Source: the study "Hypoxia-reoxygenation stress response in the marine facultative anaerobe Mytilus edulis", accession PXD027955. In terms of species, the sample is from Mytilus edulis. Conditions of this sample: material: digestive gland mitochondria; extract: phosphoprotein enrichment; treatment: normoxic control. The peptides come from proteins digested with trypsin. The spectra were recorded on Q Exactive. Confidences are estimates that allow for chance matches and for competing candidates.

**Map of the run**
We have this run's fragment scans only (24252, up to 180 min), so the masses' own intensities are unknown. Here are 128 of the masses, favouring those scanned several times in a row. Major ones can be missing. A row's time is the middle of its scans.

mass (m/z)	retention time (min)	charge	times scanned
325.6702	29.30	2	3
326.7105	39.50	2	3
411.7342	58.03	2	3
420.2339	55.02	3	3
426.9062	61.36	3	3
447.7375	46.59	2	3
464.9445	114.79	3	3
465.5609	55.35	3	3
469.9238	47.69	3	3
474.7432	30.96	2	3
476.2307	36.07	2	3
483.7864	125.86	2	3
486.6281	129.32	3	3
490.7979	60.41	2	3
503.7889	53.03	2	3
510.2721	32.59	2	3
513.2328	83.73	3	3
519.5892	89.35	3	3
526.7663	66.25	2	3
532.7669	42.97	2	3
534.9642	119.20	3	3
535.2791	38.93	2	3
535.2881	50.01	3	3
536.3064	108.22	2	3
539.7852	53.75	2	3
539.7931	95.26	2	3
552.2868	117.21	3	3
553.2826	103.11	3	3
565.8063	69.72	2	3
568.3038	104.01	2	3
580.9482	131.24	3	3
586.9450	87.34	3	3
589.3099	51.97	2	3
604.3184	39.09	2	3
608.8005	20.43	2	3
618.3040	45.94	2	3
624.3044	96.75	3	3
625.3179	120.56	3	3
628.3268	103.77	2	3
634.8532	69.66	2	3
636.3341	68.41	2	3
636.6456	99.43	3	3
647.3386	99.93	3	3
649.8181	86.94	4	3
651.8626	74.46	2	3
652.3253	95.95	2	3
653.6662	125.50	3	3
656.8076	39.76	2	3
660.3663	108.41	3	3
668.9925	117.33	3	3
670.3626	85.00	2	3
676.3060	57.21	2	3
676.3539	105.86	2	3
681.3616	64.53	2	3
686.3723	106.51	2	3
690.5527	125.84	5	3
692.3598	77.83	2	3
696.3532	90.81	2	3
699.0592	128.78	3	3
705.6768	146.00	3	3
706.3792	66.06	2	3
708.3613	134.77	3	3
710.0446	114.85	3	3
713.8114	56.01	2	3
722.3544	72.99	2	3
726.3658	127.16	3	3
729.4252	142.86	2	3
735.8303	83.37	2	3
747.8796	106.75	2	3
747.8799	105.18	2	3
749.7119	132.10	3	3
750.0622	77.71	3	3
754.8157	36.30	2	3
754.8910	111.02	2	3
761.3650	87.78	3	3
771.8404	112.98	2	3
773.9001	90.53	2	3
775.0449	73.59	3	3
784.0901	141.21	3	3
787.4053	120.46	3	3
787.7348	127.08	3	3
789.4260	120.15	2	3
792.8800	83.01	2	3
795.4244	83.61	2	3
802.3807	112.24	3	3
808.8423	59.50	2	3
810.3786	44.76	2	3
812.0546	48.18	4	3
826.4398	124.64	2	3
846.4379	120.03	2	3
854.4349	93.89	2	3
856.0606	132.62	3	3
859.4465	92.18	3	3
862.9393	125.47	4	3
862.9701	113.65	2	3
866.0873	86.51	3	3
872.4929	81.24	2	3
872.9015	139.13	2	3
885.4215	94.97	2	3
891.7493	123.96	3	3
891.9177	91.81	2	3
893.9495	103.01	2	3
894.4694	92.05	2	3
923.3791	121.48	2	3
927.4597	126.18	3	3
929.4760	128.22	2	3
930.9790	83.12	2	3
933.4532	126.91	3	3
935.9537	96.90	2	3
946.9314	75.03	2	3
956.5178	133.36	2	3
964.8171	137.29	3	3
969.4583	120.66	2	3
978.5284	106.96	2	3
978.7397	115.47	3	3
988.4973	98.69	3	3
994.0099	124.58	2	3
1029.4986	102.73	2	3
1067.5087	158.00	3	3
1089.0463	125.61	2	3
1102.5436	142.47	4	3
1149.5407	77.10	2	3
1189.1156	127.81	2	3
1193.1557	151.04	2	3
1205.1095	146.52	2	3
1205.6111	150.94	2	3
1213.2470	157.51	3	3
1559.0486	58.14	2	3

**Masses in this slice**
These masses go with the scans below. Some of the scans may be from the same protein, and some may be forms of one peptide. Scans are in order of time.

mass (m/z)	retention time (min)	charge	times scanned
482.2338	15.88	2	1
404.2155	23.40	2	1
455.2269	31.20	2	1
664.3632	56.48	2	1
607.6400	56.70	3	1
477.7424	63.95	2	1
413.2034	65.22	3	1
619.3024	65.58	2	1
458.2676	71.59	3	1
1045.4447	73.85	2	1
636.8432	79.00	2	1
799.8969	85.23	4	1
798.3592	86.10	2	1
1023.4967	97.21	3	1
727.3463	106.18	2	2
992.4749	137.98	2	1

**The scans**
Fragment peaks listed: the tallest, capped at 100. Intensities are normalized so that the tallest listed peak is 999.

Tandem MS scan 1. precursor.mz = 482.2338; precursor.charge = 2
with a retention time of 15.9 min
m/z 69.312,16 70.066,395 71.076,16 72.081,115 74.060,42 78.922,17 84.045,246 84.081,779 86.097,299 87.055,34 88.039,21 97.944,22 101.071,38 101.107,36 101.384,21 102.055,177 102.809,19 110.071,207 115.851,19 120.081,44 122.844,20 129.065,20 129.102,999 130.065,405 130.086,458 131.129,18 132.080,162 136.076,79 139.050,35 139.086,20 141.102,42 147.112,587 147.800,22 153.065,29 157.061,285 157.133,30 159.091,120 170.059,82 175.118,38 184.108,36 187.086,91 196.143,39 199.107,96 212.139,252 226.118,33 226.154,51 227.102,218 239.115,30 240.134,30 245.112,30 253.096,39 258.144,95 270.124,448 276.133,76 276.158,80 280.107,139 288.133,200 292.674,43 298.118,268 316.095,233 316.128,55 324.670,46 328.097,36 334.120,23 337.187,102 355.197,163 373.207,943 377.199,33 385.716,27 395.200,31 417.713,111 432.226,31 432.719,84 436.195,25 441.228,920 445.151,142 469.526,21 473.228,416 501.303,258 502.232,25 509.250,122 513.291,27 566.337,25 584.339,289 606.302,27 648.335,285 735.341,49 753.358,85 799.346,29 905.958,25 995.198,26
Ranked matches:
1) EWM(+15.99)KPEK (0.99)
Peak identities:
70.066: P immonium
84.045: E-18 immonium
84.081: K-17 immonium
101.107: K immonium
102.055: a1
129.102: y1-18
130.086: y1-17
147.112: y1
159.091: W immonium
258.144: y2-18
276.158: y2
288.133: a2
292.674: y5-64^2
298.118: b2-18
316.128: b2
324.670: y5^2
355.197: y3-18
373.207: y3
385.716: y6-64^2
417.713: y6^2
445.151: b3-18
473.228: precursor-18^2
501.303: y4
502.232: internal M(+15.99)KPE
584.339: y5-64
648.335: y5
753.358: b6-64
799.346: b6-18

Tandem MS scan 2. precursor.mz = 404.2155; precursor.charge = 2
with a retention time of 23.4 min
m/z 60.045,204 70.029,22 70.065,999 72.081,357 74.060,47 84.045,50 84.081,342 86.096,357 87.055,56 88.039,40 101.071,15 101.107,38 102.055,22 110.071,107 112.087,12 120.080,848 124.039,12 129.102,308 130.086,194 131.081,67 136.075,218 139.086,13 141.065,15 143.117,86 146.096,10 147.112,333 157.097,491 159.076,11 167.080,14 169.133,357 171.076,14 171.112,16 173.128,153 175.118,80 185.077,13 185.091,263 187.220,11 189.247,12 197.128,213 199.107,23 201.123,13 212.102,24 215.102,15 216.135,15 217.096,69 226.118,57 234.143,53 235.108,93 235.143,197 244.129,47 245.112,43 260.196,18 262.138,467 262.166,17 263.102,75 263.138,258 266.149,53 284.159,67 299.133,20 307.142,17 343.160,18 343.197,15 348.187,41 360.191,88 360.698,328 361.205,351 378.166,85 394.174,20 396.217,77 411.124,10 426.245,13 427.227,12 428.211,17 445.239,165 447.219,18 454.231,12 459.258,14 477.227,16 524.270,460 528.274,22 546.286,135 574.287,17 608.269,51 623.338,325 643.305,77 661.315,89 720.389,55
Ranked matches:
1) SPVYVDK (0.99)
Peak identities:
60.045: a1
70.065: P immonium
72.081: V immonium
84.081: K-17 immonium
88.039: D immonium
101.107: K immonium
129.102: y1-18
130.086: y1-17
136.075: Y immonium
147.112: y1
157.097: a2
167.080: b2-18
169.133: internal PV-28
185.091: b2
197.128: internal PV
215.102: internal VD
235.143: internal VY-28
244.129: y2-18
245.112: y2-17
262.138: y2
263.138: internal VY
266.149: b3-18
284.159: b3
343.197: y3-18
360.191: internal PVY
360.698: y6^2
361.205: y3
378.166: internal YVD
447.219: b4
459.258: internal PVYV
524.270: y4
528.274: b5-18
546.286: b5
574.287: internal PVYVD
623.338: y5
643.305: b6-18
661.315: b6
720.389: y6

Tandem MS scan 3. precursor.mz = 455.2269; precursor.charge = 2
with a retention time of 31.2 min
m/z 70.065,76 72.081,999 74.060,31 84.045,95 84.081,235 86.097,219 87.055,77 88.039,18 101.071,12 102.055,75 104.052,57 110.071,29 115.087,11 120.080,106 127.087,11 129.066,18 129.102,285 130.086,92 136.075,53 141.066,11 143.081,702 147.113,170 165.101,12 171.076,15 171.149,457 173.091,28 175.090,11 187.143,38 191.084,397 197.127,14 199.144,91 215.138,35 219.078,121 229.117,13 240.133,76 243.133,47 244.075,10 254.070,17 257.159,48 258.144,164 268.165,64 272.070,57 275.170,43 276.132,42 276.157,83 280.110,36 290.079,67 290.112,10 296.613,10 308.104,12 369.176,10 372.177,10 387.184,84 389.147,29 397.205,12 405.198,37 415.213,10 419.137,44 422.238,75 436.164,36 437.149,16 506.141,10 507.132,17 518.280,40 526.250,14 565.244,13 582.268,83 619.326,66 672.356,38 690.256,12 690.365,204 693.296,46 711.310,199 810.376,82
Ranked matches:
1) VVEC(+57.02)FQK (0.99)
Peak identities:
72.081: V immonium
84.045: E-18 immonium
84.081: K-17 immonium
101.071: Q immonium
102.055: E immonium
120.080: F immonium
129.102: y1-18
130.086: y1-17
147.113: y1
171.149: a2
199.144: b2
257.159: y2-18
258.144: y2-17
275.170: y2
389.147: internal VEC(+57.02)
419.137: internal EC(+57.02)F-18
422.238: y3
436.164: internal C(+57.02)FQ
437.149: internal EC(+57.02)F
565.244: y4-17
582.268: y4
693.296: y5-18
711.310: y5
810.376: y6

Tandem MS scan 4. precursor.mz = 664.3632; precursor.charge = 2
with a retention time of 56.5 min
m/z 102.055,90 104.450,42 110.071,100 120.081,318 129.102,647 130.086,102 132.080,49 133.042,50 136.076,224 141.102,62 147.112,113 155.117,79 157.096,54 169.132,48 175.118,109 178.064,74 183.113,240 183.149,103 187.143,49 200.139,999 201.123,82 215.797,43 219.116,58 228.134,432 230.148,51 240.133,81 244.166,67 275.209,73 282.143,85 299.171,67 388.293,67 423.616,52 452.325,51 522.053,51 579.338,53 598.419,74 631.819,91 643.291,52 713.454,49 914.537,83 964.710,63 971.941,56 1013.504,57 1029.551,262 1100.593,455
Ranked matches:
1) NLADSDNPILKK (0.99)
Peak identities:
129.102: y1-18
130.086: y1-17
147.112: y1
200.139: a2
228.134: b2
275.209: y2
282.143: b3-17
299.171: b3
388.293: y3
452.325: internal PILK
598.419: y5
914.537: y8
1029.551: y9
1100.593: y10

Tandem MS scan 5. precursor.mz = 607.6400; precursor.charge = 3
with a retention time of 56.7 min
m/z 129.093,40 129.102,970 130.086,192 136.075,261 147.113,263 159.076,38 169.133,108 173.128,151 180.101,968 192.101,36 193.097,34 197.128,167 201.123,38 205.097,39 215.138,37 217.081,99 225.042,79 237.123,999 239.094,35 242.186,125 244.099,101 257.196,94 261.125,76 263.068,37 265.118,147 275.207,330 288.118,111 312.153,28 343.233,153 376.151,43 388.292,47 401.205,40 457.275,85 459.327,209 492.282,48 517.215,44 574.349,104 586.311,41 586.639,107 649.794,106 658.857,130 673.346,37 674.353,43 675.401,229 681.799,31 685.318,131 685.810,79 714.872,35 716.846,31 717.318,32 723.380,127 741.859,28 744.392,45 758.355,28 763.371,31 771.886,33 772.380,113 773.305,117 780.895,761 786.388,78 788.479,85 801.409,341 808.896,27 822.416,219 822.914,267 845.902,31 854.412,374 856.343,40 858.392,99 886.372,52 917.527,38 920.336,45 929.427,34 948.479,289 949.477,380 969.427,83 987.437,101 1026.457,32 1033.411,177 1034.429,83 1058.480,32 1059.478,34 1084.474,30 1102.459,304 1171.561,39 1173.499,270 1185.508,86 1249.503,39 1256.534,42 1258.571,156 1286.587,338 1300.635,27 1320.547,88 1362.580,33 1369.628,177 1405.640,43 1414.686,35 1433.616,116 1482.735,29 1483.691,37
Ranked matches:
1) LM(+15.99)DENREEITDALKK (0.99)
Peak identities:
129.102: y1-18
130.086: y1-17
147.113: y1
197.128: b2-64
257.196: y2-18
261.125: b2
275.207: y2
288.118: internal TDA
312.153: b3-64
376.151: b3
388.292: y3
401.205: internal ITDA
459.327: y4
517.215: b8^2
574.349: y5
658.857: y11^2
675.401: y6
681.799: b11^2
714.872: y12-17^2
717.318: b12^2
723.380: y12^2
771.886: y13-18^2
772.380: y13-17^2
780.895: y13^2
788.479: y7
822.416: y14-64^2
822.914: y14-64^2+i
845.902: y14-17^2
854.412: y14^2
886.372: b7-18
917.527: y8
969.427: b8-64
1033.411: b8
1362.580: b11
1433.616: b12

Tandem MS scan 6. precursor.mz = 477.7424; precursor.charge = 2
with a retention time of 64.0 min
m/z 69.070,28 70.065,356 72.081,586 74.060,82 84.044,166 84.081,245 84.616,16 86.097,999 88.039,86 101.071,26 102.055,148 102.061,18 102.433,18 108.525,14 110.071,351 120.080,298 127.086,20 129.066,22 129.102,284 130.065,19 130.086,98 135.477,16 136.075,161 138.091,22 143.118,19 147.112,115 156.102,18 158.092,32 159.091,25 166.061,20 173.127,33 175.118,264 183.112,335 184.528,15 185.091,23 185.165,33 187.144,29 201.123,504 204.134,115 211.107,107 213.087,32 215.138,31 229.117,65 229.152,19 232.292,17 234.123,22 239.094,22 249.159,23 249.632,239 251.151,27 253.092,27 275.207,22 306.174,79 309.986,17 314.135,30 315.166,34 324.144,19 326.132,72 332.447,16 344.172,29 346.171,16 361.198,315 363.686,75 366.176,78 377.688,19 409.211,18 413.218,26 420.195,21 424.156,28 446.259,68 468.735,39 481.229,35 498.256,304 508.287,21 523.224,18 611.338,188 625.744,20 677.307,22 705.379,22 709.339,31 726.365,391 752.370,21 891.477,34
Ranked matches:
1) EVDLHWR (0.99)
Peak identities:
72.081: V immonium
84.044: E-18 immonium
86.097: L/I immonium
88.039: D immonium
102.055: a1
110.071: H immonium
158.092: y1-17
159.091: W immonium
175.118: y1
201.123: a2
211.107: b2-18
229.117: b2
251.151: internal LH
306.174: y4^2
324.144: internal HW
326.132: b3-18
344.172: y2-17
361.198: y2
363.686: y5^2
366.176: internal DLH
413.218: y6^2
468.735: precursor-18^2
481.229: y3-17
498.256: y3
611.338: y4
709.339: y5-17
726.365: y5

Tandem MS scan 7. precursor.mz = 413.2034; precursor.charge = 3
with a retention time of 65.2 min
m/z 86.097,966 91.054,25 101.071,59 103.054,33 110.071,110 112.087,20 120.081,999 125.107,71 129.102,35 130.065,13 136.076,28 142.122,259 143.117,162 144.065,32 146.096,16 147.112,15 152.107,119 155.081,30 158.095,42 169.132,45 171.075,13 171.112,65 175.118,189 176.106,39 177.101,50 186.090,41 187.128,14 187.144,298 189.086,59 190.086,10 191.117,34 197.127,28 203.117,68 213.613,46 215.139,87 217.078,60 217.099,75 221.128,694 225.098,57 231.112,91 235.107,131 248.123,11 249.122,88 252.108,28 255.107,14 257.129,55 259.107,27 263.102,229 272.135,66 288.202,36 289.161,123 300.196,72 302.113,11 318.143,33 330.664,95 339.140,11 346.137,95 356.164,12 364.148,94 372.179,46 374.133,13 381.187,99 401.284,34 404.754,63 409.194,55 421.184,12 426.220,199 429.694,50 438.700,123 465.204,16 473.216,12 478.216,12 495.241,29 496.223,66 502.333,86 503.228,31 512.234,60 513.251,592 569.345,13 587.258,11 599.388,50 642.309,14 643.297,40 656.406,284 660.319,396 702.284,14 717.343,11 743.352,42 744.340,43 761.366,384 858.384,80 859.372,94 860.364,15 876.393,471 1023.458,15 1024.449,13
Ranked matches:
1) LTFDTFSHNR (0.99)
Peak identities:
86.097: L/I immonium
110.071: H immonium
112.087: R-17 immonium
120.081: F immonium
175.118: y1
187.144: a2
197.127: b2-18
213.613: y3^2
215.139: b2
221.128: internal TF-28
225.098: internal SH
231.112: internal TF-18
235.107: internal FS
248.123: y4-18^2
249.122: internal TF
252.108: internal HN
257.129: y4^2
263.102: internal FD
272.135: y2-17
289.161: y2
330.664: y5^2
339.140: internal SHN
346.137: internal TFD-18
364.148: internal TFD
372.179: y6-18^2
381.187: y6^2
409.194: y3-17
426.220: y3
429.694: y7-18^2
438.700: y7^2
473.216: internal TFSH
495.241: y4-18
496.223: y4-17
503.228: y8-18^2
512.234: y8^2
513.251: y4
642.309: y5-18
643.297: y5-17
660.319: y5
743.352: y6-18
744.340: y6-17
761.366: y6
858.384: y7-18
859.372: y7-17
876.393: y7
1023.458: y8

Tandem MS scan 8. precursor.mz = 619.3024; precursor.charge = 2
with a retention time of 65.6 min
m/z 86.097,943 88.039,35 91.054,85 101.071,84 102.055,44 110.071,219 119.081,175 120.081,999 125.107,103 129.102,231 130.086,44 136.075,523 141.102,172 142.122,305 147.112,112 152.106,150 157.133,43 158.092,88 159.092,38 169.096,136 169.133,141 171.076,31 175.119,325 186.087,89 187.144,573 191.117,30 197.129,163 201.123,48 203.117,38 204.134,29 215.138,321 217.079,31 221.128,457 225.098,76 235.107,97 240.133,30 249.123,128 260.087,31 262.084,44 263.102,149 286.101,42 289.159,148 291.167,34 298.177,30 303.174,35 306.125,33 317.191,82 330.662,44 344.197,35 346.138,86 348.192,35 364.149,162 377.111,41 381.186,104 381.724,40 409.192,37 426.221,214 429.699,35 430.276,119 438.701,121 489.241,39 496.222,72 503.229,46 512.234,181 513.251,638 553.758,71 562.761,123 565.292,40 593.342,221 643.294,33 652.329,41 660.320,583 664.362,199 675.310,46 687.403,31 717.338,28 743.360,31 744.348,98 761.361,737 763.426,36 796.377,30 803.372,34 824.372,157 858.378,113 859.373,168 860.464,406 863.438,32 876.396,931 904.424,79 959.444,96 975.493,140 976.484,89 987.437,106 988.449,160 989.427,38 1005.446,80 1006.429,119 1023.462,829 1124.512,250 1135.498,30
Same neutral mass as scan 7, in a different charge state and at about the same time. Recurring here: scan 7's y5, y5^2, y6, y6^2, y7, y7^2, y8 and y8^2.
Ranked matches:
1) LTFDTFSHNR (0.99)
Peak identities:
86.097: L/I immonium
88.039: D immonium
110.071: H immonium
120.081: F immonium
158.092: y1-17
175.119: y1
187.144: a2
197.129: b2-18
215.138: b2
217.079: internal DT
221.128: internal TF-28
225.098: internal SH
235.107: internal FS
249.123: internal TF
263.102: internal FD
289.159: y2
330.662: y5^2
344.197: b3-18
346.138: internal TFD-18
364.149: internal TFD
381.186: y6^2
409.192: y3-17
426.221: y3
429.699: y7-18^2
438.701: y7^2
496.222: y4-17
503.229: y8-18^2
512.234: y8^2
513.251: y4
553.758: y9-18^2
562.761: y9^2
643.294: y5-17
660.320: y5
743.360: y6-18
744.348: y6-17
761.361: y6
858.378: y7-18
859.373: y7-17
876.396: y7
1005.446: y8-18
1006.429: y8-17
1023.462: y8
1124.512: y9

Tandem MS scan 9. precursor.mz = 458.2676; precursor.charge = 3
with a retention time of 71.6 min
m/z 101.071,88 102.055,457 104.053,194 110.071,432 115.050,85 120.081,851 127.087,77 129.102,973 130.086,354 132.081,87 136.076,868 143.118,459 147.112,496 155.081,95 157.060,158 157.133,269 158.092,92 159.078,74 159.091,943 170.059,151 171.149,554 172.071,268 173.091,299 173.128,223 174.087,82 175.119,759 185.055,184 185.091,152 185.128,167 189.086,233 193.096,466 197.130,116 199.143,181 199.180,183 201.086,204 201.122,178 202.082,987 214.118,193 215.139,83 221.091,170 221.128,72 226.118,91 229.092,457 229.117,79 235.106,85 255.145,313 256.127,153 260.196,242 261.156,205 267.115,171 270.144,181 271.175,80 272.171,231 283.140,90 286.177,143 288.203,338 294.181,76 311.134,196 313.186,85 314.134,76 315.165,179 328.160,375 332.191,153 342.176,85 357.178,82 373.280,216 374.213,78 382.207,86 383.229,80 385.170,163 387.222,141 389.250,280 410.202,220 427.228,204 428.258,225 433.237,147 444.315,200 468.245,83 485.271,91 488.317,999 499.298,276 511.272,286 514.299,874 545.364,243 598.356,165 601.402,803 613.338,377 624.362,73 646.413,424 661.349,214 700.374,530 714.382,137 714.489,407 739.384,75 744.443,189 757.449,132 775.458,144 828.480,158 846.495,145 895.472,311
Ranked matches:
1) VVNGGVAETTALLK with an M+1 precursor (0.99)
Peak identities:
102.055: E immonium
129.102: y1-18
130.086: y1-17
147.112: y1
171.149: a2
199.143: b2
260.196: y2
313.186: b3
373.280: y3
410.202: b5-17
427.228: b5
444.315: y4
545.364: y5
646.413: y6
757.449: y7-18
775.458: y7
828.480: y8-18
846.495: y8

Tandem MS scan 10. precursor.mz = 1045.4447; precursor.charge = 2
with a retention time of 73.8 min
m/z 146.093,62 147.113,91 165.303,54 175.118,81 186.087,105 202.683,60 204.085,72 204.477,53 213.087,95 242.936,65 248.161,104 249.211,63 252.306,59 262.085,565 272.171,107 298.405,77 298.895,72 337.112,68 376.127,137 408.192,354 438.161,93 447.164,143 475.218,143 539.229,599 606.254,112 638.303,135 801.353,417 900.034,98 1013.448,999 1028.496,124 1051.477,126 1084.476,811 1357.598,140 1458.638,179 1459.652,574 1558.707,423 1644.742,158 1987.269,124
Ranked matches:
1) TC(+57.02)NAGQTC(+57.02)IAPDYVMC(+57.02)TK (0.99)
Peak identities:
147.113: y1
186.087: internal NA
213.087: internal PD
248.161: y2
262.085: b2
376.127: b3
408.192: y3
447.164: b4
475.218: internal PDYV
539.229: y4
606.254: internal PDYVM
638.303: y5
801.353: y6
1013.448: y8
1084.476: y9
1357.598: y11
1458.638: y12

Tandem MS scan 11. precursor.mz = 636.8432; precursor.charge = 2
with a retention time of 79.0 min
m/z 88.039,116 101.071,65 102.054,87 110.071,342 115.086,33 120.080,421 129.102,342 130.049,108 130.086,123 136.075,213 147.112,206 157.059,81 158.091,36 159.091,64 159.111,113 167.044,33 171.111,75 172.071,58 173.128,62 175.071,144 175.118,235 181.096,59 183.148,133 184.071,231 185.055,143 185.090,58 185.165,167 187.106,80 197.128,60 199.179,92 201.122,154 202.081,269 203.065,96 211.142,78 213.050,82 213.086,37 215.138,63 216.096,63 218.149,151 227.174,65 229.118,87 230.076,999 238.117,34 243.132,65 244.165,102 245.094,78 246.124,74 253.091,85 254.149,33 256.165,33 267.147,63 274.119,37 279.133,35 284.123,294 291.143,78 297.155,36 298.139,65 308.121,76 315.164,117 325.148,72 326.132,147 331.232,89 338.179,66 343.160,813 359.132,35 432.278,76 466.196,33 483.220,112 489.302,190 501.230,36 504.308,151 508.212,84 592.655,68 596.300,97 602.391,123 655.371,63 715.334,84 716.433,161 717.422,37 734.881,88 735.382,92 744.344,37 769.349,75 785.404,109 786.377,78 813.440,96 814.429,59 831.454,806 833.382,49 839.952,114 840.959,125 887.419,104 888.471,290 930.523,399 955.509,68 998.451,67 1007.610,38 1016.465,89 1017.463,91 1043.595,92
Ranked matches:
1) NDLIDTINNLK (0.45)
Peak identities:
88.039: D immonium
129.102: y1-18
130.086: y1-17
147.112: y1
202.081: a2
213.050: b2-17
230.076: b2
315.164: a3
325.148: b3-18
326.132: b3-17
343.160: b3
785.404: b7
930.523: y8

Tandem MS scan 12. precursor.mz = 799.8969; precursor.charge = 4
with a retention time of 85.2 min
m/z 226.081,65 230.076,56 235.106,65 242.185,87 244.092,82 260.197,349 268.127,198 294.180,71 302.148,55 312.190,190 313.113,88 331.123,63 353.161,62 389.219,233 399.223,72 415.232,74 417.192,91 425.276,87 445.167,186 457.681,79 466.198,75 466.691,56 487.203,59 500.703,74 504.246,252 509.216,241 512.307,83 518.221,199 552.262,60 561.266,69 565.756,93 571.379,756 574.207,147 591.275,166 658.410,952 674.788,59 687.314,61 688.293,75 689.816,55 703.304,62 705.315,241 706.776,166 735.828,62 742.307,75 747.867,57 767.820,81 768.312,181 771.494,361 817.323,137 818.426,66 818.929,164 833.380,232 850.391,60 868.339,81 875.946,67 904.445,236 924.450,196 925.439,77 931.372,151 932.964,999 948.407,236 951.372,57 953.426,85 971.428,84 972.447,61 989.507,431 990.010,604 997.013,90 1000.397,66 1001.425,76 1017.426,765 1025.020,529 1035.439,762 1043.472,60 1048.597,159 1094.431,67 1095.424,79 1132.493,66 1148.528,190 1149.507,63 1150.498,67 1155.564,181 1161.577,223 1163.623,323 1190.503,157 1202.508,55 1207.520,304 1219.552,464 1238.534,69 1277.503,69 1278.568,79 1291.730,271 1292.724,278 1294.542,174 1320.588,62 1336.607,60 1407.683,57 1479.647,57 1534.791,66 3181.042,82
Ranked matches:
1) KM(+15.99)IDSNQDSIAIGGDTNEKDNYISPTILK (0.99)
Peak identities:
230.076: internal DN
242.185: y2-18
244.092: internal QD
260.197: y2
294.180: internal PTI-18
312.190: internal PTI
313.113: internal QDS-18
331.123: internal QDS
353.161: b6^2
389.219: b3
399.223: internal ISPT
417.192: b7^2
425.276: internal PTIL
445.167: internal DSNQ
466.198: b8-17^2
504.246: b4
509.216: b9-18^2
518.221: b9^2
565.756: b10-18^2
571.379: y5
591.275: b5
658.410: y6
687.314: b6-18
688.293: b6-17
705.315: b6
771.494: y7
818.426: y14^2
833.380: b7
875.946: y15^2
904.445: y16^2
924.450: y17-17^2
931.372: b8-17
932.964: y17^2
948.407: b8
953.426: b18^2
989.507: y18^2
990.010: y18^2+i
1017.426: b9-18
1025.020: y19^2
1035.439: b9
1048.597: y9
1148.528: b10
1155.564: b11-64
1163.623: y10
1202.508: b11-17
1219.552: b11
1291.730: y11
1292.724: y11+i
1534.791: y13

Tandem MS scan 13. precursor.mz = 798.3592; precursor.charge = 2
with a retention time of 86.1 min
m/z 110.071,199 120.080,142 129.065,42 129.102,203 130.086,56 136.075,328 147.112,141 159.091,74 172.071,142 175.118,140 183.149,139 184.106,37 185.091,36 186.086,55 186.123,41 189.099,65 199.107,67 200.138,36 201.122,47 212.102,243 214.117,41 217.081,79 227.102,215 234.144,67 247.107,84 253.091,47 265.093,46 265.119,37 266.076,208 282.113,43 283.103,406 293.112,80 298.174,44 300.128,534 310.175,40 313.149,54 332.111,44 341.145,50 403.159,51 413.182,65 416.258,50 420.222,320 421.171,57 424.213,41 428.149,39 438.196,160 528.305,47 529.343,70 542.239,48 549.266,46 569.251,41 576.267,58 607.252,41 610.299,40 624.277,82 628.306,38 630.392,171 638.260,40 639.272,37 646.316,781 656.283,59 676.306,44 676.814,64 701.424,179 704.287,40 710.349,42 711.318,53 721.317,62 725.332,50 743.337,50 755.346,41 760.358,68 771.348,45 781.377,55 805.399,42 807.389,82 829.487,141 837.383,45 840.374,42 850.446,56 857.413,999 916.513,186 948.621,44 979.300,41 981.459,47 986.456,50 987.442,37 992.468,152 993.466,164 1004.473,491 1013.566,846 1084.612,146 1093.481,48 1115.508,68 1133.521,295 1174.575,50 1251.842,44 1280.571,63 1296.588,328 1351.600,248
Ranked matches:
1) NGQYEFPNPEWSK (0.99)
Peak identities:
120.080: F immonium
129.102: y1-18
130.086: y1-17
136.075: Y immonium
147.112: y1
159.091: W immonium
172.071: b2
184.106: internal PN-28
186.086: internal GQ
199.107: internal PE-28
212.102: internal PN
227.102: internal PE
234.144: y2
265.119: internal YE-28
283.103: b3-17
293.112: internal YE
300.128: b3
341.145: internal NPE
403.159: internal EWS
413.182: internal PEW
420.222: y3
421.171: internal QYE
438.196: internal PNPE
549.266: y4
624.277: internal PNPEW
628.306: y5-18
646.316: y5
743.337: y6-17
760.358: y6
857.413: y7
987.442: y8-17
1004.473: y8
1115.508: y9-18
1133.521: y9
1296.588: y10
Likely also present: AKDHLGIDGEDEAPISEDNVAPSQATIIQR [z=4] - y1 175.118, b2 200.138, y3 416.258, y4 529.343, y5 630.392, y6 701.424, y7 829.487, y8 916.513, y9 1013.566, y10 1084.612, b12 1280.571, b13 1351.600

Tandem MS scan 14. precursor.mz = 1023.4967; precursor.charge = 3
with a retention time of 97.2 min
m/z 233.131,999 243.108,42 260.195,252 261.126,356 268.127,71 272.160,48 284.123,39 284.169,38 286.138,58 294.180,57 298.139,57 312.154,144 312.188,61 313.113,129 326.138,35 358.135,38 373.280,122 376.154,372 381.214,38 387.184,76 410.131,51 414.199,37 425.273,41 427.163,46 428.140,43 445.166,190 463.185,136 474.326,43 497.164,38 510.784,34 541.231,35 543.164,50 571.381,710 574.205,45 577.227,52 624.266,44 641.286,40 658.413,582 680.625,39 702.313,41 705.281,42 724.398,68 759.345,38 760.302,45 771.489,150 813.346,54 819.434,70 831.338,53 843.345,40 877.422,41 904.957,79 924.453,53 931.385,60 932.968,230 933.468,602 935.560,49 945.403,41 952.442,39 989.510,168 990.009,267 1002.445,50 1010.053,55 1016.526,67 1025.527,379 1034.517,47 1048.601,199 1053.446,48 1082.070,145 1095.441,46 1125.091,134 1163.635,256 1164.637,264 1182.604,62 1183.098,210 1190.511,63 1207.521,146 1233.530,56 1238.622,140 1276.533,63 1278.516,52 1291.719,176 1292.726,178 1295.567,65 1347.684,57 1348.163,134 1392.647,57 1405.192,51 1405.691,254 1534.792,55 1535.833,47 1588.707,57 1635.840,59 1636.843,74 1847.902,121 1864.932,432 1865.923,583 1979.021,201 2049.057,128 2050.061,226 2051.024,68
Compared with scan 12, the neutral mass is about 128.09 Da lighter. The peaks in common include that scan's y6, y7, y9, y10, y11, y13, y17^2 and y18^2. Moved by the same mass: scan 12's b3 to 261.126 (b2 here), b4 to 376.154 (b3 here), b5 to 463.185 (b4 here), b6 to 577.227 (b5 here), b7 to 705.281 (b6 here).
Ranked matches:
1) M(+15.99)IDSNQDSIAIGGDTNEKDNYISPTILK (0.99)
Peak identities:
233.131: a2
243.108: internal NQ
260.195: y2
261.126: b2
268.127: internal SPT-18
272.160: internal SIA
286.138: internal SPT
312.154: b3-64
358.135: internal NQD
373.280: y3
376.154: b3
387.184: internal DSIA
425.273: internal PTIL
445.166: internal DSNQ
463.185: b4
474.326: y4
571.381: y5
577.227: b5
641.286: b6-64
658.413: y6
705.281: b6
771.489: y7
843.345: b8-64
924.453: y17-17^2
932.968: y17^2
989.510: y18^2
990.009: y18^2+i
1002.445: b19-17^2
1016.526: y19-17^2
1048.601: y9
1125.091: y21^2
1163.635: y10
1164.637: y10+i
1182.604: y22^2
1291.719: y11
1292.726: y11+i
1534.792: y13
1635.840: y14
1636.843: y14+i
1847.902: y17-17
1864.932: y17
1865.923: y17+i
2049.057: y19
2050.061: y19+i

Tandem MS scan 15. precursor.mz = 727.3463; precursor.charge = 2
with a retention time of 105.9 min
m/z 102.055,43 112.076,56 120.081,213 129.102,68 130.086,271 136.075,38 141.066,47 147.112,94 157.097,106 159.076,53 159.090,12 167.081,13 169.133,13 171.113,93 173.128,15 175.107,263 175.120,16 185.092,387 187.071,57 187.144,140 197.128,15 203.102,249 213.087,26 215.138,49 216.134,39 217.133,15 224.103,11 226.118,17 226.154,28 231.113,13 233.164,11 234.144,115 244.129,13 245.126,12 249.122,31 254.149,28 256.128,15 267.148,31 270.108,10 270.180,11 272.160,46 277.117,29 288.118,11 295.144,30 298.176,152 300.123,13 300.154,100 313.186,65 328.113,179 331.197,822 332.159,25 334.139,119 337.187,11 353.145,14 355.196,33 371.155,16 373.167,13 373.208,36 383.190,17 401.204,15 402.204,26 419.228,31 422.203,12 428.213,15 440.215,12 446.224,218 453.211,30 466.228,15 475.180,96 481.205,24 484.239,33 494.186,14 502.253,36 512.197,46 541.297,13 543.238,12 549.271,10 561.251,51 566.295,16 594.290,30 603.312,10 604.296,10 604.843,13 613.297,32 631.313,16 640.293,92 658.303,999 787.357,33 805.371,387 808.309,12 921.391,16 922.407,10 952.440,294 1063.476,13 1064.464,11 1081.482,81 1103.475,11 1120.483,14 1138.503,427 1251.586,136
Ranked matches:
1) TTLGEFFPDDPSK (0.99)
Peak identities:
102.055: E immonium
120.081: F immonium
129.102: y1-18
130.086: y1-17
147.112: y1
159.076: internal GE-28
171.113: internal LG
175.107: a2
185.092: b2-18
187.071: internal GE
187.144: internal TL-28
197.128: internal TL-18
203.102: b2
213.087: internal PD
215.138: internal TL
216.134: y2-18
217.133: internal FP-28
234.144: y2
245.126: internal FP
249.122: internal EF-28
254.149: internal TLG-18
267.148: internal FF-28
272.160: internal TLG
277.117: internal EF
295.144: internal FF
298.176: b3-18
300.154: internal LGE
313.186: y3-18
328.113: internal PDD
331.197: y3
334.139: internal GEF
355.196: b4-18
373.208: b4
401.204: internal TLGE
428.213: y4-18
446.224: y4
475.180: internal FPDD
481.205: internal GEFF
484.239: b5-18
502.253: b5
512.197: internal PDDPS
543.238: y5-18
561.251: y5
631.313: b6-18
640.293: y6-18
658.303: y6
787.357: y7-18
805.371: y7
952.440: y8
1063.476: y9-18
1064.464: y9-17
1081.482: y9
1120.483: y10-18
1138.503: y10
1251.586: y11

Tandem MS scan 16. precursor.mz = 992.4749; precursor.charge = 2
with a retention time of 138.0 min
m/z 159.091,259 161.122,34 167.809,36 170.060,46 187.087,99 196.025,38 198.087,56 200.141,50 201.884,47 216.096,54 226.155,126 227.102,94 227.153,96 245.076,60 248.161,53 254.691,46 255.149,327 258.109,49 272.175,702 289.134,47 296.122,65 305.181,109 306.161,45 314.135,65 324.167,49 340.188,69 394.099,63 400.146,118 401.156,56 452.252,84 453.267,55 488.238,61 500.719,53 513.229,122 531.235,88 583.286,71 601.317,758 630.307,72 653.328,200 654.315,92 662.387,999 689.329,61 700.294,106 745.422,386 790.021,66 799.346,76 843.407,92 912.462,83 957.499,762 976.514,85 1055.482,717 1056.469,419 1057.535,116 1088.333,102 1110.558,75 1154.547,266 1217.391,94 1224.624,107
Ranked matches:
1) WISDNTIVPDT(+79.97)PLFSAK (0.90)
Peak identities:
159.091: W immonium
198.087: internal NT-18
200.141: y2-18
216.096: internal NT
272.175: a2
305.181: y3
394.099: internal PDT(+79.97)
452.252: y4
662.387: y6
700.294: b6-17
745.422: y7-98
843.407: y7
957.499: y9-98
1055.482: y9
1154.547: y10

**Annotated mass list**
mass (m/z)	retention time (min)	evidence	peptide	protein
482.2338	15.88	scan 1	EWM(+15.99)KPEK	Aldehyde dehydrogenase (A0A8S3PSQ1)
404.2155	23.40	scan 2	SPVYVDK	Aldehyde dehydrogenase (A0A8S3PSQ1)
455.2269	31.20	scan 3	VVEC(+57.02)FQK	non-specific serine/threonine protein kinase (A0A8S3SMZ9)
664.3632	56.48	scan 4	NLADSDNPILKK	non-specific serine/threonine protein kinase (A0A8S3SMZ9)
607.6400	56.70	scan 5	LM(+15.99)DENREEITDALKK	Aldehyde dehydrogenase (A0A8S3PSQ1)
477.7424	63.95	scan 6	EVDLHWR	non-specific serine/threonine protein kinase (A0A8S3SMZ9)
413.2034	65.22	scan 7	LTFDTFSHNR	Aldehyde dehydrogenase (A0A8S3PSQ1)
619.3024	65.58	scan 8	LTFDTFSHNR	Aldehyde dehydrogenase (A0A8S3PSQ1)
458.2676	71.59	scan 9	VVNGGVAETTALLK with an M+1 precursor	Aldehyde dehydrogenase (A0A8S3PSQ1)
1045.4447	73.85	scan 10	TC(+57.02)NAGQTC(+57.02)IAPDYVMC(+57.02)TK	Aldehyde dehydrogenase (A0A8S3PSQ1)
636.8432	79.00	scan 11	NDLIDTINNLK (only a guess)	a variant or close relative of Aldehyde dehydrogenase (A0A8S3PSQ1), if the peptide is right
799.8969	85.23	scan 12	KM(+15.99)IDSNQDSIAIGGDTNEKDNYISPTILK	Aldehyde dehydrogenase (A0A8S3PSQ1)
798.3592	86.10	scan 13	NGQYEFPNPEWSK	non-specific serine/threonine protein kinase (A0A8S3SMZ9)
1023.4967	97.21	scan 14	M(+15.99)IDSNQDSIAIGGDTNEKDNYISPTILK	Aldehyde dehydrogenase (A0A8S3PSQ1)
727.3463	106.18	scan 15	TTLGEFFPDDPSK	Aldehyde dehydrogenase (A0A8S3PSQ1)
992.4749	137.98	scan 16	WISDNTIVPDT(+79.97)PLFSAK	non-specific serine/threonine protein kinase (A0A8S3SMZ9)

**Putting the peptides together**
- Scans 1, 2, 5, 7, 8, 9, 10, 12, 14 and 15: 9 peptides of Aldehyde dehydrogenase (MEDL_233, A0A8S3PSQ1). These scans cover residues 36-50, 80-86, 204-217, 254-260, 276-293, 305-317, 328-356 and 451-460 of its 532 residues. Scan 11 may belong here too.
- Scans 3, 4, 6, 13 and 16: 5 peptides of non-specific serine/threonine protein kinase (MEDL_32996, A0A8S3SMZ9). These scans cover residues 37-43, 63-69, 240-252, 283-299 and 333-344 of its 354 residues.